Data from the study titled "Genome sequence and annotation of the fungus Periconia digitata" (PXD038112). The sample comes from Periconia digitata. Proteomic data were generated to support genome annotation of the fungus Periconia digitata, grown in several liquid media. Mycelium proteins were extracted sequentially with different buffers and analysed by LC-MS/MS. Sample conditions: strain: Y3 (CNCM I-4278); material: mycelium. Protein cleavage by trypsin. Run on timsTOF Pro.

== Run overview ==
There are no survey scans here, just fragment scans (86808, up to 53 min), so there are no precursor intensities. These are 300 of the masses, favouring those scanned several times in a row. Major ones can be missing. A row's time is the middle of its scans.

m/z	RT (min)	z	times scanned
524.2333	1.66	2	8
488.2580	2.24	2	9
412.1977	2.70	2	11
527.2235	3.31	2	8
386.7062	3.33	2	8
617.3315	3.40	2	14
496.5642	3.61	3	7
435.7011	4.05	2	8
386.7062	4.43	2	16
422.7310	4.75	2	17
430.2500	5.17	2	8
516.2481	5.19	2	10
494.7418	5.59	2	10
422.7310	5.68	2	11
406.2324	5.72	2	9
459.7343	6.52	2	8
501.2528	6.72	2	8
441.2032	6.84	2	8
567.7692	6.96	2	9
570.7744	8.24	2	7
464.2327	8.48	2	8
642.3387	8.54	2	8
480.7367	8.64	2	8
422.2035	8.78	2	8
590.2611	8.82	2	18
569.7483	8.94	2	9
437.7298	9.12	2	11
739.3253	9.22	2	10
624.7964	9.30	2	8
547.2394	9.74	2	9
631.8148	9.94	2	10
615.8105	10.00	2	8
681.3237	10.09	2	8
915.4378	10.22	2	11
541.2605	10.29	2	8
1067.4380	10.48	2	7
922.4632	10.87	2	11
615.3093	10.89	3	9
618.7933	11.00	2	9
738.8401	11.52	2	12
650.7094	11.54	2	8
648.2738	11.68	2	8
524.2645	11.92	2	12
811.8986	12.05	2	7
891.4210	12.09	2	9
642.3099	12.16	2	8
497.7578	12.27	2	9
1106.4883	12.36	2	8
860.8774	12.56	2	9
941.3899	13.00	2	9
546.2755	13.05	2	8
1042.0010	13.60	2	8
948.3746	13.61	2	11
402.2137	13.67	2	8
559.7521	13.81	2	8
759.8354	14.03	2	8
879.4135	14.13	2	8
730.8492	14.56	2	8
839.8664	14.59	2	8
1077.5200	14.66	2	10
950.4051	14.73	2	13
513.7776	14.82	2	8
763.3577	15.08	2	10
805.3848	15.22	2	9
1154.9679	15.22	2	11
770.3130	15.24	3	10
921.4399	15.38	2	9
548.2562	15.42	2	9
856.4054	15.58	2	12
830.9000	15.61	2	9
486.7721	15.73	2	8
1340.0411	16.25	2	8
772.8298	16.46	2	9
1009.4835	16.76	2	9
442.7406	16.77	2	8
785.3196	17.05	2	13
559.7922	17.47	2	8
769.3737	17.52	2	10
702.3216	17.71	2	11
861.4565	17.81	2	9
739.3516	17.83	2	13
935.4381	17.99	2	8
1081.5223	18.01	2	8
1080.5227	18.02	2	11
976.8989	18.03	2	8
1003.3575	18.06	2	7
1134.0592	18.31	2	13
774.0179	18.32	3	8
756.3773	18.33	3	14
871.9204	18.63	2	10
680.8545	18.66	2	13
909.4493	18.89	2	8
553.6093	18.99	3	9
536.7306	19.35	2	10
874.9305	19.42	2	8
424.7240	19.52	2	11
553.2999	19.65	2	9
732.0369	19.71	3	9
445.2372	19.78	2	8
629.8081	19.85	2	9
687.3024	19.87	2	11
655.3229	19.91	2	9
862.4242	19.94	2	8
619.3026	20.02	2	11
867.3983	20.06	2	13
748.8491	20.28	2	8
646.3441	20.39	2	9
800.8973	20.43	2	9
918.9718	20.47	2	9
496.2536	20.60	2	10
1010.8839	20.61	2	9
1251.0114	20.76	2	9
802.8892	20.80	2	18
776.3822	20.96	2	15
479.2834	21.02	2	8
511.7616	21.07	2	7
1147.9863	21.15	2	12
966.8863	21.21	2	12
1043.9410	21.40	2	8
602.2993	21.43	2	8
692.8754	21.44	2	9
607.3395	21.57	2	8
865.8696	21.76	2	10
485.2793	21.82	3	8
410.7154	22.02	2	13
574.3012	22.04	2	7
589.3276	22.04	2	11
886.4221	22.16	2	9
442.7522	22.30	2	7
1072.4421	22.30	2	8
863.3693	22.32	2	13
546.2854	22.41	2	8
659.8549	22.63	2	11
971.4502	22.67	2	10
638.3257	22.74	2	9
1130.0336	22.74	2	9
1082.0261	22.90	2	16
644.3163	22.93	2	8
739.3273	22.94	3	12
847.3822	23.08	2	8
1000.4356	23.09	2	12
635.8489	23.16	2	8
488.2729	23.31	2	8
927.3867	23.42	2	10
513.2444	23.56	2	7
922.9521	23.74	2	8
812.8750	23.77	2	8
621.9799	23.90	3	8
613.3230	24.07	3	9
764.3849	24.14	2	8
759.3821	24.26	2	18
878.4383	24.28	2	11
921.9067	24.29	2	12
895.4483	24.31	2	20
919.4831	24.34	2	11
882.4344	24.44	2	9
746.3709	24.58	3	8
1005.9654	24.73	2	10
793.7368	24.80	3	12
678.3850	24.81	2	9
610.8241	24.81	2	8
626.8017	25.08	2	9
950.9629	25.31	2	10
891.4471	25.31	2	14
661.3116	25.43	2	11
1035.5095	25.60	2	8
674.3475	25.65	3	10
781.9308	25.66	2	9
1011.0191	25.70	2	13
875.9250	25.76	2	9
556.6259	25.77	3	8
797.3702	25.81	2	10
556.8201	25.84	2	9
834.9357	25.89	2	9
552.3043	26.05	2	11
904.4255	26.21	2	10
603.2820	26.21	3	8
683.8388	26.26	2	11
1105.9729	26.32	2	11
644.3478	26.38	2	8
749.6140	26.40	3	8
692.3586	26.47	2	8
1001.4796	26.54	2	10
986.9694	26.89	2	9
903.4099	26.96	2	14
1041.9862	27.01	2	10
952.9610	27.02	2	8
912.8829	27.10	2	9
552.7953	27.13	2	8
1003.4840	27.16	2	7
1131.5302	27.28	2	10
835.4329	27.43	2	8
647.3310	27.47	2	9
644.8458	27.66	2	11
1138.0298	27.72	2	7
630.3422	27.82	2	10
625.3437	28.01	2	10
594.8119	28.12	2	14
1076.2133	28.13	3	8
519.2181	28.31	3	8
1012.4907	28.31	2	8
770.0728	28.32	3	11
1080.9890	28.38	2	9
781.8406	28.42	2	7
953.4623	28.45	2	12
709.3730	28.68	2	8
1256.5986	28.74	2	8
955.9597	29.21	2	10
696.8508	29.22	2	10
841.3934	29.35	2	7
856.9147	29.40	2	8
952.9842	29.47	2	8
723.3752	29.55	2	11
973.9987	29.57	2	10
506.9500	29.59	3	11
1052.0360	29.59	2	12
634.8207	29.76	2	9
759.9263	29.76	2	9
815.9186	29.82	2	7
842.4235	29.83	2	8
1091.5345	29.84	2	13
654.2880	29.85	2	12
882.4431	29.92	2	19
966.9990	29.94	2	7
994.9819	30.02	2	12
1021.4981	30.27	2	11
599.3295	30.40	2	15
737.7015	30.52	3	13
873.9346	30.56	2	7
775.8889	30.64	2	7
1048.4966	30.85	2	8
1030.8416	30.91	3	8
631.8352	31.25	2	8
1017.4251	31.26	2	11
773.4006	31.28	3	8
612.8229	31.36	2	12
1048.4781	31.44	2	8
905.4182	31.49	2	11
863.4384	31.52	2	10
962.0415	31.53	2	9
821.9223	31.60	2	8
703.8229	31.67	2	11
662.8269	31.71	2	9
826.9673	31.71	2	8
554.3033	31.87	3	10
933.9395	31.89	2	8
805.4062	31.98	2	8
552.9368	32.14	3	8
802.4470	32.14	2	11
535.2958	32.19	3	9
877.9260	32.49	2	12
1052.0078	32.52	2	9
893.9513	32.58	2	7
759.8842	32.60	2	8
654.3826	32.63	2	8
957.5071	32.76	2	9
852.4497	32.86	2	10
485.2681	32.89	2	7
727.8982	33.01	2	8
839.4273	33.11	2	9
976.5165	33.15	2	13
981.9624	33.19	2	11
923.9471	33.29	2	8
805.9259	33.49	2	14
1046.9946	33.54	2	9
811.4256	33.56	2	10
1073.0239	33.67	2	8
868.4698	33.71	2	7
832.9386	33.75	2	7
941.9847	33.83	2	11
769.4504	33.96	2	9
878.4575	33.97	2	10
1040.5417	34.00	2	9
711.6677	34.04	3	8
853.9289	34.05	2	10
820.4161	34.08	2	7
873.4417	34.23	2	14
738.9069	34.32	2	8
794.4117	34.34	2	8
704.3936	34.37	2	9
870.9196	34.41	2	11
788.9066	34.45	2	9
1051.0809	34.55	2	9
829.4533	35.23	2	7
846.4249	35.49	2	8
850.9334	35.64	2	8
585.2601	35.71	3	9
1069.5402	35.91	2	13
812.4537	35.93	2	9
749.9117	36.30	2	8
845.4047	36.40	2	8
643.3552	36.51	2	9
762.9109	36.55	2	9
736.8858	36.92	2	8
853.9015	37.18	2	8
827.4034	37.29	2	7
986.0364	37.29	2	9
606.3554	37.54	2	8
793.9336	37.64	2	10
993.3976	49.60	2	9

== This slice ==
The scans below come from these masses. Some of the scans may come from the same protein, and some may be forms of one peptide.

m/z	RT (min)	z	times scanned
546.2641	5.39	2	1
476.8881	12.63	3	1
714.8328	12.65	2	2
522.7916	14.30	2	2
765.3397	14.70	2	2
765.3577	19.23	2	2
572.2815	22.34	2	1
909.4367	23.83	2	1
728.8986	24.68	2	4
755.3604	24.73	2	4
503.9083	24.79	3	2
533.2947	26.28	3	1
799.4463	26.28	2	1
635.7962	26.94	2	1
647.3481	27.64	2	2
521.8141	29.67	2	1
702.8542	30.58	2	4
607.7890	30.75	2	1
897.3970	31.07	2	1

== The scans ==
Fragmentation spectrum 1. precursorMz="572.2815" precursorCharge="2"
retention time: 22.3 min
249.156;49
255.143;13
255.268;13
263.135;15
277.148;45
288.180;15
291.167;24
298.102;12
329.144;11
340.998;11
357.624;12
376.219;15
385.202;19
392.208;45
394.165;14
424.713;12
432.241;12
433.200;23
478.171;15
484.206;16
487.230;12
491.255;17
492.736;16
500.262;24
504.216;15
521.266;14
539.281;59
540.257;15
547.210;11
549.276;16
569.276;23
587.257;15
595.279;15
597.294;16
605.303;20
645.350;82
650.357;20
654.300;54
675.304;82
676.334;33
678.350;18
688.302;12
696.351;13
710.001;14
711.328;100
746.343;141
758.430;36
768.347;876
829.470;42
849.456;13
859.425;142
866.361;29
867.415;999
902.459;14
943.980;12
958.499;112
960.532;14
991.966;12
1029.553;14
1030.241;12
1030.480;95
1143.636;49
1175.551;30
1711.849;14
Labelled peaks: 249.156: a2 | 277.148: b2 | 291.167: y3 | 329.144: VGGN(+0.98) internal | 376.219: b3 | 392.208: y4 | 521.266: y5-H2O | 539.281: y5 | 605.303: b6 | 654.300: y6 | 711.328: y7 | 768.347: y8 | 867.415: y9 | 1030.480: y10
Suggested sequence: LYVGGN(+0.98)FTSGK (confident, 99%)

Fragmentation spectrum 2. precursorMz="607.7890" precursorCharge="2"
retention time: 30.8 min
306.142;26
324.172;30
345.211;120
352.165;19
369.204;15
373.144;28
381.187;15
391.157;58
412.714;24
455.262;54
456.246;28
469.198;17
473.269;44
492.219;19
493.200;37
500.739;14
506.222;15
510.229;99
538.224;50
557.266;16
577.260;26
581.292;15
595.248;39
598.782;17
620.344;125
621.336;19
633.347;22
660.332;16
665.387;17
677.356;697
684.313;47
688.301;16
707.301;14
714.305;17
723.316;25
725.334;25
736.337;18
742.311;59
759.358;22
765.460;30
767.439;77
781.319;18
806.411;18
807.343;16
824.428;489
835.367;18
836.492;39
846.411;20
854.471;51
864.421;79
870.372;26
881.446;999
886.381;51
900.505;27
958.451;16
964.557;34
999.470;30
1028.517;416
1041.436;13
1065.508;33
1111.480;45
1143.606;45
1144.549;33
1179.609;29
Labelled peaks: 306.142: a3 | 345.211: y3 | 352.165: FGF internal | 373.144: b4-H2O | 391.157: b4 | 412.714: y7++ | 455.262: y4-H2O | 456.246: y4-NH3 | 473.269: y4 | 510.229: a5 | 538.224: b5 | 595.248: b6 | 598.782: precursor-H2O++ | 620.344: y5 | 660.332: y6-NH3 | 677.356: y6 | 742.311: b7 | 806.411: y7-H2O | 824.428: y7 | 864.421: y8-NH3 | 870.372: b8 | 881.446: y8 | 1028.517: y9
Suggested sequence: ADFGFGFQPTK (confident, 99%)

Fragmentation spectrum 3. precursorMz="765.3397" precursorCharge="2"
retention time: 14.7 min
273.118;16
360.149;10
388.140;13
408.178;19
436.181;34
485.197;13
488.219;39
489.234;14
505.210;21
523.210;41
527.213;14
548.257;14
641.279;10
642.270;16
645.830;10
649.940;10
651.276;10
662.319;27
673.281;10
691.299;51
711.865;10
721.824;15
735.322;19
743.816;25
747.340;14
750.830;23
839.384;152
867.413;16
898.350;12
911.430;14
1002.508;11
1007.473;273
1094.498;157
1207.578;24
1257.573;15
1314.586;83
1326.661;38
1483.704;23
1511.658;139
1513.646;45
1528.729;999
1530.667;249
Labelled peaks: 273.118: b3 | 436.181: b4 | 523.210: b5 | 641.279: y5 | 673.281: b7-H2O | 691.299: b7 | 721.824: y13++ | 839.384: y7 | 1007.473: y9 | 1094.498: y10 | 1257.573: y11 | 1314.586: y12
Suggested sequence: SQGYSPAPTSYTDR (confident, 99%)

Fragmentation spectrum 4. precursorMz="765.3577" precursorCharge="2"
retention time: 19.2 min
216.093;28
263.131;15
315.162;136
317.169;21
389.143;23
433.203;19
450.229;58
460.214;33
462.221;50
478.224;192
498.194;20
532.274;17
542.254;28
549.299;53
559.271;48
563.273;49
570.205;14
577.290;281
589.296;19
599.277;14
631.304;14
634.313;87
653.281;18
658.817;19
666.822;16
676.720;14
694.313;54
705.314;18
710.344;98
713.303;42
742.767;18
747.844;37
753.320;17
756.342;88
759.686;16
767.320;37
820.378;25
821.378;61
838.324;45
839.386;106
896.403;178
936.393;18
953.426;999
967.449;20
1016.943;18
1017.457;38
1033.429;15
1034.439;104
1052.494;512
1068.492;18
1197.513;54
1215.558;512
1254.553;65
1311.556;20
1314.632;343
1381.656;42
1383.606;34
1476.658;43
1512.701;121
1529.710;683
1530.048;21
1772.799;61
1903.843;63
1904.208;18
Labelled peaks: 216.093: b2 | 315.162: b3 | 450.229: a4 | 460.214: b4-H2O | 462.221: y5 | 478.224: b4 | 549.299: a5 | 563.273: y6 | 577.290: b5 | 599.277: y12-H2O++ | 634.313: b6 | 710.344: y7 | 756.342: precursor-H2O++ | 820.378: b8 | 821.378: y8-H2O | 839.386: y8 | 896.403: y9 | 936.393: y10-NH3 | 953.426: y10 | 967.449: b9 | 1052.494: y11 | 1068.492: b10 | 1215.558: y12 | 1314.632: y13 | 1383.606: b14 | 1529.710: precursor
Suggested sequence: SQVYVGGEFTGGNSK (confident, 99%)

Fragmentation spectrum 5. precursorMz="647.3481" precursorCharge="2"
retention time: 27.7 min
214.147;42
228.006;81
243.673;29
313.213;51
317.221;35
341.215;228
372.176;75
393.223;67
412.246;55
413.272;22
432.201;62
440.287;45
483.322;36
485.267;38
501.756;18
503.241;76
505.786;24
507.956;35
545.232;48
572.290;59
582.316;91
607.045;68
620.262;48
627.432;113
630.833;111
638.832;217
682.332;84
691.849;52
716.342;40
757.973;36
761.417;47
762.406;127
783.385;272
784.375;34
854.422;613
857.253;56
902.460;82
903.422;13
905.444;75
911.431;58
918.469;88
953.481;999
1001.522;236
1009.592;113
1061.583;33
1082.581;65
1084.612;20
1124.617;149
Labelled peaks: 341.215: b4 | 440.287: b5 | 638.832: precursor-NH3++ | 783.385: y7 | 854.422: y8 | 953.481: y9
Suggested sequence: VAGIVAYDLGTSK (fairly confident, 90%)

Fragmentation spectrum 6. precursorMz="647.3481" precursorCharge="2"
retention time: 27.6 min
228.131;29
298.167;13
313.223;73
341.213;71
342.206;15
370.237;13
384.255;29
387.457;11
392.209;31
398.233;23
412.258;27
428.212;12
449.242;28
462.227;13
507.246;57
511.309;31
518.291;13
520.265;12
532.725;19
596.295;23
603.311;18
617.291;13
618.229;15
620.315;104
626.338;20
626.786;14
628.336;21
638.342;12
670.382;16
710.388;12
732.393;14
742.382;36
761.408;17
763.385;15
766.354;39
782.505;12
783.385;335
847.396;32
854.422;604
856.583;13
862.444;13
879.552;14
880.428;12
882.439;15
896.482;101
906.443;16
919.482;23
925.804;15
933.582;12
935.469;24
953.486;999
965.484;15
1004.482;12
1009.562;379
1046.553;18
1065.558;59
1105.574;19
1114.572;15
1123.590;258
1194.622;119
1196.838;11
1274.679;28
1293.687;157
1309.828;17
Same precursor as scan 5 and at about the same time. Shared peaks include scan 5's b4, y7, y8 and y9.
Labelled peaks: 228.131: b3 | 341.213: b4 | 392.209: y4 | 511.309: b6 | 620.315: y6 | 638.342: precursor-H2O++ | 766.354: y7-NH3 | 783.385: y7 | 854.422: y8 | 935.469: y9-H2O | 953.486: y9 | 1105.574: y11-H2O | 1123.590: y11 | 1194.622: y12 | 1293.687: precursor
Suggested sequence: VAGIVAYDLGTSK (confident, 99%)

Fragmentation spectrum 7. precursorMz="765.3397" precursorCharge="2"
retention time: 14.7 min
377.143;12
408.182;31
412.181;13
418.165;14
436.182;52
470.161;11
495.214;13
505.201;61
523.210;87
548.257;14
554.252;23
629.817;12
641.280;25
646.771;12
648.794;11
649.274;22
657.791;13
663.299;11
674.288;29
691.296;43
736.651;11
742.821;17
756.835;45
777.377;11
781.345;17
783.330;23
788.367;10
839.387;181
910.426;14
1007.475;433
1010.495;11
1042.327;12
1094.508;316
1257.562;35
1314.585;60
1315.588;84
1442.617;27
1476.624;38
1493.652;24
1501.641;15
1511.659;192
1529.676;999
Same precursor as scan 3 and at about the same time. Shared peaks include scan 3's b5, b7, y5, y7, y9, y10, y11 and y12.
Labelled peaks: 408.182: a4 | 418.165: b4-H2O | 436.182: b4 | 495.214: a5 | 505.201: b5-H2O | 523.210: b5 | 554.252: y4 | 641.280: y5 | 648.794: y12-H2O++ | 649.274: y12-NH3++ | 657.791: y12++ | 674.288: b7-NH3 | 691.296: b7 | 756.835: precursor-NH3++ | 788.367: b8 | 839.387: y7 | 910.426: y8 | 1007.475: y9 | 1094.508: y10 | 1257.562: y11 | 1314.585: y12 | 1315.588: y12 isotope | 1442.617: y13 | 1529.676: precursor
Suggested sequence: SQGYSPAPTSYTDR (confident, 99%)

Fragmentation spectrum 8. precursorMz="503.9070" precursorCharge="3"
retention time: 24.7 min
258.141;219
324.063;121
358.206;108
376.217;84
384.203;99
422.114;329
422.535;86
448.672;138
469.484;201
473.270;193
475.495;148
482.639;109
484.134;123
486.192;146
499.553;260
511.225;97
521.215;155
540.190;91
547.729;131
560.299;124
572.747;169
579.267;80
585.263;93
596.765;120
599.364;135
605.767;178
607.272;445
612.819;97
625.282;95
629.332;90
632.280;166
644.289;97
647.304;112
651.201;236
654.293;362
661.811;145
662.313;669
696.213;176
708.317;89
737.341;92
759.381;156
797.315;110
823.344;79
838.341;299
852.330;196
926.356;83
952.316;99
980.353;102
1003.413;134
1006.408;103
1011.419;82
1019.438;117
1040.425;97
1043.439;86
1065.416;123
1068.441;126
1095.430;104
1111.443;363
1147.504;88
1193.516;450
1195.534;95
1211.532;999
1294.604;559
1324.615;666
Labelled peaks: 258.141: y2-NH3 | 358.206: y3-H2O | 376.217: y3 | 473.270: y4 | 547.729: y11-NH3++ | 560.299: y5 | 596.765: y12-H2O++ | 605.767: y12++ | 662.313: y13++ | 1019.438: b11-H2O | 1040.425: y10 | 1111.443: y11 | 1193.516: y12-NH3
Suggested sequence: SVIVAAGADLSPTQK and an iron(III) ion in place of three protons (+52.911 Da), position not fixed by the fragments (fairly confident, 90%)

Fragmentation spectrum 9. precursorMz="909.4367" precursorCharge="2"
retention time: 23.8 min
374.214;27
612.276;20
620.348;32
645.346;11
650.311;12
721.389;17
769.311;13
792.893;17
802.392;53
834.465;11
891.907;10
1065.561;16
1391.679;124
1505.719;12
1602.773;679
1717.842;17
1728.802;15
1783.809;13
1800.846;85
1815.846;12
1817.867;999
Labelled peaks: 374.214: y3 | 620.348: y5 | 721.389: y6 | 792.893: y15-H2O++ | 834.465: y7 | 1391.679: y13 | 1505.719: y14 | 1602.773: y15 | 1817.867: precursor
Suggested sequence: TNPNPSGSNDLTFVAQR (fairly confident, 90%)

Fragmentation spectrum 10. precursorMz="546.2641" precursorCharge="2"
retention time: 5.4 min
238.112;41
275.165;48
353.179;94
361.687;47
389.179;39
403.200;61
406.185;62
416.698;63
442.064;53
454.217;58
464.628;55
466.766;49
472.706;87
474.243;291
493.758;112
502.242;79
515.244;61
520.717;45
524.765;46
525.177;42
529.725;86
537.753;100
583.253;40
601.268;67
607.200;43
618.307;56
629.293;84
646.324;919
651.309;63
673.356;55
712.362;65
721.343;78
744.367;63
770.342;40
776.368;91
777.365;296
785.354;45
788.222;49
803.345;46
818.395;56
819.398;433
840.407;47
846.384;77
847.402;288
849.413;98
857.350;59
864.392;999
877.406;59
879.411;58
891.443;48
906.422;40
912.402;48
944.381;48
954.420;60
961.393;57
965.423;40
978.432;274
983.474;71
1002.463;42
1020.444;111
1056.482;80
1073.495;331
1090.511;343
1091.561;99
Labelled peaks: 389.179: y7++ | 403.200: y3 | 474.243: y4 | 537.753: precursor-NH3++ | 601.268: b6-NH3 | 629.293: y6-NH3 | 646.324: y6 | 777.365: y7 | 785.354: b8-H2O | 846.384: y8-H2O | 864.392: y8 | 961.393: y9-NH3 | 978.432: y9
Suggested sequence: INSMTAANNR (confident, 99%)

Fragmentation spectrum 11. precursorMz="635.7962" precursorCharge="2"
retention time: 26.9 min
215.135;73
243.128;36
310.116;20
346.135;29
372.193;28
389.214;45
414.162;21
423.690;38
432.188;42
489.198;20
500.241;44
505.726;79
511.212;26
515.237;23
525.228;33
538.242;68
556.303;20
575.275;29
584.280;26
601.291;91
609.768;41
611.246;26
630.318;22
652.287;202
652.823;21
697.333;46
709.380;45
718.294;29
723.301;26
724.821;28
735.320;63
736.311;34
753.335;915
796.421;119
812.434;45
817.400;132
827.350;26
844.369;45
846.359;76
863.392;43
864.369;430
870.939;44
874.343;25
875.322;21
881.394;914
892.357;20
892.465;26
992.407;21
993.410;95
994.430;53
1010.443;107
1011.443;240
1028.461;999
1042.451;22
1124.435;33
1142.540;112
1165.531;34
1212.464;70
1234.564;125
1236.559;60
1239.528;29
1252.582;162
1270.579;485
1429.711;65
Labelled peaks: 215.135: a2 | 243.128: b2 | 372.193: b3-H2O | 389.214: LFQ internal | 500.241: b4-H2O | 505.726: y8-H2O++ | 538.242: y4 | 601.291: b5-H2O | 652.287: y5 | 735.320: y6-H2O | 736.311: y6-NH3 | 753.335: y6 | 844.369: b7-H2O | 863.392: y7-H2O | 864.369: y7-NH3 | 881.394: y7 | 1010.443: y8-H2O | 1011.443: y8-NH3 | 1028.461: y8 | 1270.579: precursor
Suggested sequence: ELFQTNEFDK (confident, 99%)

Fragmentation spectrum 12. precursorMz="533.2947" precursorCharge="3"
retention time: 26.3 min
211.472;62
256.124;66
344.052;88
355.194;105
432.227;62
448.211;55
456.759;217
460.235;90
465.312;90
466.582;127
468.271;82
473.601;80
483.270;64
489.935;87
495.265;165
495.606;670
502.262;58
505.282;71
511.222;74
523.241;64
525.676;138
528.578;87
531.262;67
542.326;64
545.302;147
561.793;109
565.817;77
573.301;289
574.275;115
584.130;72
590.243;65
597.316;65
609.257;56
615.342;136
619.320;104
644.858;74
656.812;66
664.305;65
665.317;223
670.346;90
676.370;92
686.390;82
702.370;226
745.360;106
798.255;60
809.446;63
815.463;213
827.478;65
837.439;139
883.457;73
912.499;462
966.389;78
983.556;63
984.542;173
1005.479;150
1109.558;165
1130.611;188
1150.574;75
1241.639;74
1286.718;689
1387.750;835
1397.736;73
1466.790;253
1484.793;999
Labelled peaks: 355.194: PTGV internal | 456.759: y8++ | 460.235: y4 | 468.271: b5 | 483.270: y9-H2O++ | 495.606: y14+++ | 502.262: PTGVF internal | 565.817: y10++ | 573.301: PTGVFA internal | 574.275: y5 | 615.342: b6 | 686.390: b7 | 702.370: y6 | 815.463: y7 | 912.499: y8 | 983.556: y9 | 1130.611: y10 | 1286.718: y12 | 1387.750: y13 | 1466.790: y14-H2O | 1484.793: y14
Suggested sequence: LPTGVFAPIKNPDTK (confident, 99%)

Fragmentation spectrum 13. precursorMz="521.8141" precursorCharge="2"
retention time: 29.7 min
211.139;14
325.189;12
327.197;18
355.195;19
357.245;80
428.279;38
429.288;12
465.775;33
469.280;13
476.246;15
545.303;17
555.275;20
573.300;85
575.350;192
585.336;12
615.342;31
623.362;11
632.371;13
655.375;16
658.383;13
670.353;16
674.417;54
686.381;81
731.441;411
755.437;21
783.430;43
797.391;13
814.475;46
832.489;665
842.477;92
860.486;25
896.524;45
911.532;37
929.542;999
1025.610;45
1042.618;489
Against scan 12, the neutral mass is about 555.25 Da lighter. The peaks in common include scan 12's b6 and b7. Moved by the same mass: scan 12's y8 to 357.245 (y3 here), y10 to 575.350 (y5 here), y13 to 832.489 (y8 here), y14 to 929.542 (y9 here).
Labelled peaks: 211.139: b2 | 355.195: PTGV internal | 357.245: y3 | 428.279: y4 | 573.300: PTGVFA internal | 575.350: y5 | 615.342: b6 | 658.383: a7 | 674.417: y6 | 686.381: b7 | 731.441: y7 | 755.437: a8 | 783.430: b8 | 814.475: y8-H2O | 832.489: y8 | 896.524: b9 | 911.532: y9-H2O | 929.542: y9 | 1042.618: precursor
Suggested sequence: LPTGVFAPIK (confident, 99%)

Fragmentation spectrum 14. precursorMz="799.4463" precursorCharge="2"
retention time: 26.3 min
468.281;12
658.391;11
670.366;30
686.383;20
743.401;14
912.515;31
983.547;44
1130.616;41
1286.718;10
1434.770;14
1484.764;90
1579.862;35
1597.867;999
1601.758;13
Same neutral mass as scan 12, at another charge and at about the same time. Recurring here: scan 12's b5, b7, y8, y9, y10 and y12.
Labelled peaks: 468.281: b5 | 658.391: a7 | 686.383: b7 | 912.515: y8 | 983.547: y9 | 1130.616: y10 | 1286.718: y12 | 1434.770: b14-NH3
Suggested sequence: LPTGVFAPIKNPDTK (fairly confident, 90%)

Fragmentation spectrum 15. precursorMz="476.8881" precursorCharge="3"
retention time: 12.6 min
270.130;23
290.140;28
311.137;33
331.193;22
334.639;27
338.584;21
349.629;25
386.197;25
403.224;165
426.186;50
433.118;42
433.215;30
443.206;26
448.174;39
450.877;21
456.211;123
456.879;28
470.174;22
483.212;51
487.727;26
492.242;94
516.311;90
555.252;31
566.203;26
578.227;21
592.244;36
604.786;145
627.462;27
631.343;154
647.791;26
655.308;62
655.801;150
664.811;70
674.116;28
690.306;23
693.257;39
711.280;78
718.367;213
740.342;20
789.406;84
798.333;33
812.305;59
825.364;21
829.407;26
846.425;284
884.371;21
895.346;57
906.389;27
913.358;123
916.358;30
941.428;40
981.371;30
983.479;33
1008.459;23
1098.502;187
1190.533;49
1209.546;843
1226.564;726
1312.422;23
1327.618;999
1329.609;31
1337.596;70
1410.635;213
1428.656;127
Labelled peaks: 290.140: y2 | 386.197: y3-NH3 | 403.224: y3 | 443.206: y12+++ | 448.174: b9-H2O++ | 492.242: y9++ | 516.311: y4 | 604.786: y11-H2O++ | 631.343: y5 | 655.308: y12-H2O++ | 655.801: y12-NH3++ | 718.367: y6 | 789.406: y7 | 798.333: b8 | 829.407: y8-NH3 | 846.425: y8 | 895.346: b9-H2O | 913.358: b9 | 983.479: y9 | 1098.502: y10 | 1209.546: y11-NH3 | 1226.564: y11 | 1327.618: y12 | 1428.656: precursor
Suggested sequence: TTQDHGASDLIDR (confident, 99%)

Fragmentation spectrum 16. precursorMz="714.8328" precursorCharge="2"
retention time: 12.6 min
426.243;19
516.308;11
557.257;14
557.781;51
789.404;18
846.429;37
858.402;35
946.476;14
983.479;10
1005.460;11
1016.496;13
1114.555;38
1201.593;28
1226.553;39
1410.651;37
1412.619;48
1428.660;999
The same neutral mass as scan 15, at another charge and at about the same time. Shared peaks include that scan's y4, y7, y8, y9 and y11.
Labelled peaks: 516.308: y4 | 789.404: y7 | 846.429: y8 | 983.479: y9 | 1226.553: y11 | 1428.660: precursor
Suggested sequence: TTQDHGASDLIDR (fairly confident, 90%)

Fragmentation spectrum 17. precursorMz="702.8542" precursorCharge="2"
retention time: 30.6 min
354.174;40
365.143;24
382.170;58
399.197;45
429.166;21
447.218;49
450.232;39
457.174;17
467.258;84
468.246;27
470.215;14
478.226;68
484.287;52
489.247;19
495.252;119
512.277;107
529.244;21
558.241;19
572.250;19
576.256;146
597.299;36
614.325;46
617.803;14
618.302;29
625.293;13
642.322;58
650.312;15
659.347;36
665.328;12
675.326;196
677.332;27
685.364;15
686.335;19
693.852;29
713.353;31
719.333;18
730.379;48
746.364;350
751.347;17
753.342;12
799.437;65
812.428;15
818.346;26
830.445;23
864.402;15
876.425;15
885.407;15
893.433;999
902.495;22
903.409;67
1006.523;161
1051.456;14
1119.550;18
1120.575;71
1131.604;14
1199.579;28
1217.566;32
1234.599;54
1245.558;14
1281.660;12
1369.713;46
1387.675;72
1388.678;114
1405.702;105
Labelled peaks: 382.170: b4-NH3 | 399.197: b4 | 447.218: y4 | 484.287: a5 | 495.252: b5-NH3 | 512.277: b5 | 558.241: y5-H2O | 576.256: y5 | 617.803: y11++ | 642.322: b6-NH3 | 659.347: b6 | 675.326: y6 | 693.852: precursor-H2O++ | 713.353: b7-NH3 | 730.379: b7 | 746.364: y7 | 812.428: b8-NH3 | 893.433: y8 | 1006.523: y9 | 1217.566: y11-NH3 | 1234.599: y11
Suggested sequence: GLNNIFAVENDAK (confident, 99%)

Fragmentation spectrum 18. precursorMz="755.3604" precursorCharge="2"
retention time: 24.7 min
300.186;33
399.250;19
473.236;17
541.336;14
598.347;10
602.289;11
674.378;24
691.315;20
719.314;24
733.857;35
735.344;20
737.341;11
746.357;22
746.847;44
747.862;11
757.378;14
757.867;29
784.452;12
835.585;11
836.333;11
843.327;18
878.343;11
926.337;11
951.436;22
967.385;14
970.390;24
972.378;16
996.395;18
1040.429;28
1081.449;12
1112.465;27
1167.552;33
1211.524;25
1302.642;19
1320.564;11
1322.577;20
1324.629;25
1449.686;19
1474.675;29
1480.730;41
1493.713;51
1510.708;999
Labelled peaks: 300.186: b3 | 541.336: b6 | 598.347: b7 | 746.357: precursor-H2O++ | 746.847: precursor-NH3++ | 1040.429: y10
Suggested sequence: SVIVAAGADLSPTQK with an iron(III) ion in place of three protons (+52.911 Da) (unlocalised) (doubtful, 25%)

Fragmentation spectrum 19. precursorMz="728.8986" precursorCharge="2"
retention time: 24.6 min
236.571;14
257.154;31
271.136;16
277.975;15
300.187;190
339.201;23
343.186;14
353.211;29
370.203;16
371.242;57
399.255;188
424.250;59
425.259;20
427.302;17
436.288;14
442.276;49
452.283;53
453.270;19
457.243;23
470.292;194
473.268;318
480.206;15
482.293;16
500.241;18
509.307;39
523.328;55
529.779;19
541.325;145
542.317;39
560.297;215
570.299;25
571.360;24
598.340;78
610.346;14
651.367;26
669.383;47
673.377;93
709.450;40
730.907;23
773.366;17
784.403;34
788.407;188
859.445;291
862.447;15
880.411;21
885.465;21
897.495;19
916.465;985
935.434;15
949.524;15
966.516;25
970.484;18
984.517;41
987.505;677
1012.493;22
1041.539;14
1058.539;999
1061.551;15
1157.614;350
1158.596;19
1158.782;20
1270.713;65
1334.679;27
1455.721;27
Relative to scan 8, the neutral mass is about 52.92 Da lighter. Shared peaks include scan 8's y4 and y5. Shifted by that mass: that scan's y10 to 987.505, y11 to 1058.539.
Labelled peaks: 271.136: AAGA internal | 300.187: b3 | 399.255: b4 | 452.283: b5-H2O | 470.292: b5 | 473.268: y4 | 523.328: b6-H2O | 529.779: y11++ | 541.325: b6 | 560.297: y5 | 570.299: y12-H2O++ | 598.340: b7 | 651.367: b8-H2O | 669.383: b8 | 673.377: y6 | 784.403: b9 | 788.407: y7 | 859.445: y8 | 897.495: b10 | 916.465: y9 | 966.516: b11-H2O | 970.484: y10-NH3 | 984.517: b11 | 987.505: y10 | 1058.539: y11 | 1157.614: y12 | 1270.713: y13
Suggested sequence: SVIVAAGADLSPTQK (confident, 99%)

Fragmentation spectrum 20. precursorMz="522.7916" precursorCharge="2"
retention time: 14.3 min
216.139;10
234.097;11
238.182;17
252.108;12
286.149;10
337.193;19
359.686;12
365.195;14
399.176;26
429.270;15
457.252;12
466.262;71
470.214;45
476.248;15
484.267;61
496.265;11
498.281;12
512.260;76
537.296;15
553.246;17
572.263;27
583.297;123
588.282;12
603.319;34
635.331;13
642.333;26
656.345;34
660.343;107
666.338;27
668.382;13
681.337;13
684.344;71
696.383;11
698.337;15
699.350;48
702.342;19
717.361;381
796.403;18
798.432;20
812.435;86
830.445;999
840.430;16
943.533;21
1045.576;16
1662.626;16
Labelled peaks: 252.108: GGH internal | 399.176: GGHF internal | 466.262: y4 | 603.319: y5 | 642.333: y6-H2O | 660.343: y6 | 699.350: y7-H2O | 717.361: y7 | 812.435: y8-H2O | 830.445: y8 | 943.533: y9
Suggested sequence: TILGGHFATK (confident, 99%)

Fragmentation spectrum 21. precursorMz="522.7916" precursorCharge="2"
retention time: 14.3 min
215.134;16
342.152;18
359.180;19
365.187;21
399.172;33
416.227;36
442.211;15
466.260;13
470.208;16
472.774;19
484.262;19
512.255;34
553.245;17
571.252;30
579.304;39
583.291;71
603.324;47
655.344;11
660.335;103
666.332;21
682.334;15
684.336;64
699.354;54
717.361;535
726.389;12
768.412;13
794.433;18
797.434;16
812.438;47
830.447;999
The same precursor as scan 20 and at about the same time. Recurring here: that scan's y4, y5, y6, y7 and y8.
Labelled peaks: 215.134: b2 | 342.152: GHF internal | 359.180: y7++ | 399.172: GGHF internal | 466.260: y4 | 603.324: y5 | 660.335: y6 | 699.354: y7-H2O | 717.361: y7 | 726.389: b7 | 797.434: b8 | 812.438: y8-H2O | 830.447: y8
Suggested sequence: TILGGHFATK (confident, 99%)

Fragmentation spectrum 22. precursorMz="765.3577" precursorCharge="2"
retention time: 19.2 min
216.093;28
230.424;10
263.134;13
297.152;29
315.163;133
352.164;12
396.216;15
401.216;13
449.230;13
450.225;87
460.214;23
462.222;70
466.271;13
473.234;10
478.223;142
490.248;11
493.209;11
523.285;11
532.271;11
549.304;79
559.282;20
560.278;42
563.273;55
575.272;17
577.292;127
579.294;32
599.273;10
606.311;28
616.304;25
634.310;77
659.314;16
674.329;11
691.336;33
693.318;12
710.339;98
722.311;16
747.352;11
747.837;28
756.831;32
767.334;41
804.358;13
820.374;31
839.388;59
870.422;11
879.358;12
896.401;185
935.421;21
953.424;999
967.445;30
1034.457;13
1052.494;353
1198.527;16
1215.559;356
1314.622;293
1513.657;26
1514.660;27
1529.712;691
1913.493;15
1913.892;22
Same precursor as scan 4 and at about the same time. The peaks in common include that scan's y6, y7, y8, y9, y10, y11, y12 and y13.
Labelled peaks: 216.093: b2 | 263.134: VY internal | 297.152: b3-H2O | 315.163: b3 | 460.214: b4-H2O | 462.222: y5 | 478.223: b4 | 559.282: b5-H2O | 563.273: y6 | 577.292: b5 | 599.273: y12-H2O++ | 616.304: b6-H2O | 634.310: b6 | 691.336: b7 | 693.318: y7-NH3 | 710.339: y7 | 820.374: b8 | 839.388: y8 | 896.401: y9 | 935.421: y10-H2O | 953.424: y10 | 967.445: b9 | 1052.494: y11 | 1198.527: y12-NH3 | 1215.559: y12 | 1314.622: y13 | 1529.712: precursor
Suggested sequence: SQVYVGGEFTGGNSK (confident, 99%)

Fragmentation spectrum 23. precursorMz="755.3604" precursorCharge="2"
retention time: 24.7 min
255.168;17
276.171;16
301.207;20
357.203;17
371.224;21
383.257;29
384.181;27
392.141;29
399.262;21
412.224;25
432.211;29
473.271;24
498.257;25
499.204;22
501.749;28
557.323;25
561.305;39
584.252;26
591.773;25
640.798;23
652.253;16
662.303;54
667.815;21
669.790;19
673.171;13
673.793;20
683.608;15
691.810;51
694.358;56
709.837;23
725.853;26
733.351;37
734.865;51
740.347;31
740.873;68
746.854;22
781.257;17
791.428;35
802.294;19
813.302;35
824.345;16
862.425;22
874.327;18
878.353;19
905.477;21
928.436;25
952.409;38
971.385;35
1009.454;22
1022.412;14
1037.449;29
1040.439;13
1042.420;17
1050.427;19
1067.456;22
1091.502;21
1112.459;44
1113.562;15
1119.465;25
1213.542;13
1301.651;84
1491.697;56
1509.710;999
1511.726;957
Labelled peaks: no ion series assigned
Suggested sequence: none found

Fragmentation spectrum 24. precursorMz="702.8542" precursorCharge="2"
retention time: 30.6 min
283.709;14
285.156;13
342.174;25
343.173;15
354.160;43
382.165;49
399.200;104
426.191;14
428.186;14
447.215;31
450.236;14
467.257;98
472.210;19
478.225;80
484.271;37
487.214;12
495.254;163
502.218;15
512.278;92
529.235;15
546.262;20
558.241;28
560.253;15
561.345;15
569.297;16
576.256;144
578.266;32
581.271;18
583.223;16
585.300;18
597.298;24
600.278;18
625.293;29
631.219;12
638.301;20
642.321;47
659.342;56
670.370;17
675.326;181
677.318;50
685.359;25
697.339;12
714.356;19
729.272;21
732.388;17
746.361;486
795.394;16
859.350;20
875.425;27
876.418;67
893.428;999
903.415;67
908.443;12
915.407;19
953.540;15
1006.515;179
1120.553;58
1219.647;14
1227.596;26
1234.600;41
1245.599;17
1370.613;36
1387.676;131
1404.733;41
The same precursor as scan 17 and at about the same time. Recurring here: scan 17's b6, y4, y5, y6, y7, y8, y9 and y11.
Labelled peaks: 285.156: b3 | 342.174: LNN internal | 382.165: b4-NH3 | 399.200: b4 | 447.215: y4 | 495.254: b5-NH3 | 512.278: b5 | 558.241: y5-H2O | 576.256: y5 | 642.321: b6-NH3 | 659.342: b6 | 675.326: y6 | 746.361: y7 | 875.425: y8-H2O | 893.428: y8 | 1006.515: y9 | 1120.553: y10 | 1234.600: y11
Suggested sequence: GLNNIFAVENDAK (confident, 99%)

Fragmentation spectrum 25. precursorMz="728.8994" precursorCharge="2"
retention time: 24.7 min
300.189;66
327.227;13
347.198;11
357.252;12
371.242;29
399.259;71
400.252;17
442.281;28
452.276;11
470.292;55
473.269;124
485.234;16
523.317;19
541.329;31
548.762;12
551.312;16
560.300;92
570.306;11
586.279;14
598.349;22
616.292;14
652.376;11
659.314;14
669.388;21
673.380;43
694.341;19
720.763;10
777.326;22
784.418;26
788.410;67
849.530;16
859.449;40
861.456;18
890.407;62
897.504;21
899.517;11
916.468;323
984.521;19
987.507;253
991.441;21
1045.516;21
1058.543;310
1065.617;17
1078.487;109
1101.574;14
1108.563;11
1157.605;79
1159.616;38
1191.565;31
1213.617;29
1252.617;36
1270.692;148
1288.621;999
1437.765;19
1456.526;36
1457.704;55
The same precursor as scan 19 and at about the same time. Recurring here: scan 19's y6, y7, y8, y9, y10, y11, y12 and y13.
Labelled peaks: 300.189: b3 | 399.259: b4 | 452.276: b5-H2O | 470.292: b5 | 473.269: y4 | 523.317: b6-H2O | 541.329: b6 | 560.300: y5 | 570.306: y12-H2O++ | 598.349: b7 | 669.388: b8 | 673.380: y6 | 784.418: b9 | 788.410: y7 | 859.449: y8 | 897.504: b10 | 916.468: y9 | 984.521: b11 | 987.507: y10 | 1058.543: y11 | 1157.605: y12 | 1270.692: y13
Suggested sequence: SVIVAAGADLSPTQK (confident, 99%)
Likely co-fragmented peptide: AVPLSTIEDEDAAK (2+), giving 777.326: y7 | 890.407: y8 | 1078.487: y10 | 1191.565: y11 | 1288.621: y12

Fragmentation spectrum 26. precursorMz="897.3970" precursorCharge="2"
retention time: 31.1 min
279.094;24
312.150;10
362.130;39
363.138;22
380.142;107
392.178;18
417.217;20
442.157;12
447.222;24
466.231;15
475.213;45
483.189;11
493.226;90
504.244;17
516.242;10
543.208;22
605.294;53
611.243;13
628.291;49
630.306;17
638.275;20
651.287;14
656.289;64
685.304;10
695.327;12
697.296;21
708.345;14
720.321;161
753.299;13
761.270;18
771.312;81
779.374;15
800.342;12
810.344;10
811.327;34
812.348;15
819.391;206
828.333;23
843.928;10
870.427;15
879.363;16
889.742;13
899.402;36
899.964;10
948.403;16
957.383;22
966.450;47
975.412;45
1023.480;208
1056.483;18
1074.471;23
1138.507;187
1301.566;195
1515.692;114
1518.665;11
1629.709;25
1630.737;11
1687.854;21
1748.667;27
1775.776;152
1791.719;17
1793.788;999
Labelled peaks: 279.094: b2 | 362.130: b3-H2O | 380.142: b3 | 392.178: IYD internal | 417.217: y4 | 475.213: b4-H2O | 493.226: b4 | 504.244: y5 | 605.294: y6 | 628.291: a5 | 638.275: b5-H2O | 651.287: y12++ | 656.289: b5 | 720.321: y7 | 753.299: b6-H2O | 771.312: b6 | 800.342: a7 | 819.391: y8 | 828.333: b7 | 957.383: b8-H2O | 966.450: y9 | 975.412: b8 | 1023.480: y10 | 1074.471: b9 | 1138.507: y11 | 1301.566: y12 | 1515.692: y14 | 1630.737: y15 | 1793.788: precursor
Suggested sequence: YDTIYDGFVDTSNGAR (confident, 99%)

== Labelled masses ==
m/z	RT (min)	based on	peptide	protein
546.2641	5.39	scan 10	INSMTAANNR	Uncharacterized protein (A0A9W4U655)
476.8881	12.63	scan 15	TTQDHGASDLIDR	Uncharacterized protein (A0A9W4U655)
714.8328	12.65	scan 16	TTQDHGASDLIDR	Uncharacterized protein (A0A9W4U655)
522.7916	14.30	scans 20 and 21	TILGGHFATK	Uncharacterized protein (A0A9W4U655)
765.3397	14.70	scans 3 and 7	SQGYSPAPTSYTDR	Uncharacterized protein (A0A9W4U655)
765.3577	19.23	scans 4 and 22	SQVYVGGEFTGGNSK	Uncharacterized protein (A0A9W4U655)
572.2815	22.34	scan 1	LYVGGN(+0.98)FTSGK	Uncharacterized protein (A0A9W4U655)
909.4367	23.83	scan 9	TNPNPSGSNDLTFVAQR	Uncharacterized protein (A0A9W4U655)
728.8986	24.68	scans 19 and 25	SVIVAAGADLSPTQK	Uncharacterized protein (A0A9W4U655)
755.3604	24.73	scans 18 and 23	SVIVAAGADLSPTQK with an iron(III) ion in place of three protons (+52.911 Da) (unlocalised) (only a guess)	Uncharacterized protein (A0A9W4U655), if the peptide is right
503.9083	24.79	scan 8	SVIVAAGADLSPTQK with an iron(III) ion in place of three protons (+52.911 Da) (unlocalised)	Uncharacterized protein (A0A9W4U655)
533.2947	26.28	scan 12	LPTGVFAPIKNPDTK	Uncharacterized protein (A0A9W4U655)
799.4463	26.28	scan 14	LPTGVFAPIKNPDTK	Uncharacterized protein (A0A9W4U655)
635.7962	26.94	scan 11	ELFQTNEFDK	Uncharacterized protein (A0A9W4U655)
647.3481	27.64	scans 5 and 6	VAGIVAYDLGTSK	Uncharacterized protein (A0A9W4U655)
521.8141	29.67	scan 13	LPTGVFAPIK	Uncharacterized protein (A0A9W4U655)
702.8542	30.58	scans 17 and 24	GLNNIFAVENDAK	Uncharacterized protein (A0A9W4U655)
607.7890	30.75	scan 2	ADFGFGFQPTK	Uncharacterized protein (A0A9W4U655)
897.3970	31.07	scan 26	YDTIYDGFVDTSNGAR	Uncharacterized protein (A0A9W4U655)

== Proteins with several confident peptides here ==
- Scans 1, 2, 3, 4, 5, 6, 7, 8, 9, 10, 11, 12, 13, 14, 15, 16, 17, 19, 20, 21, 22, 24, 25 and 26: 15 peptides of Uncharacterized protein (PDIGIT_LOCUS2142, A0A9W4U655). These scans cover residues 83-97, 169-183, 291-301, 502-527, 536-552, 585-599, 602-635, 853-862, 921-933, 1103-1115 and 1212-1225 of its 1249 residues. Scan 18 may belong here too.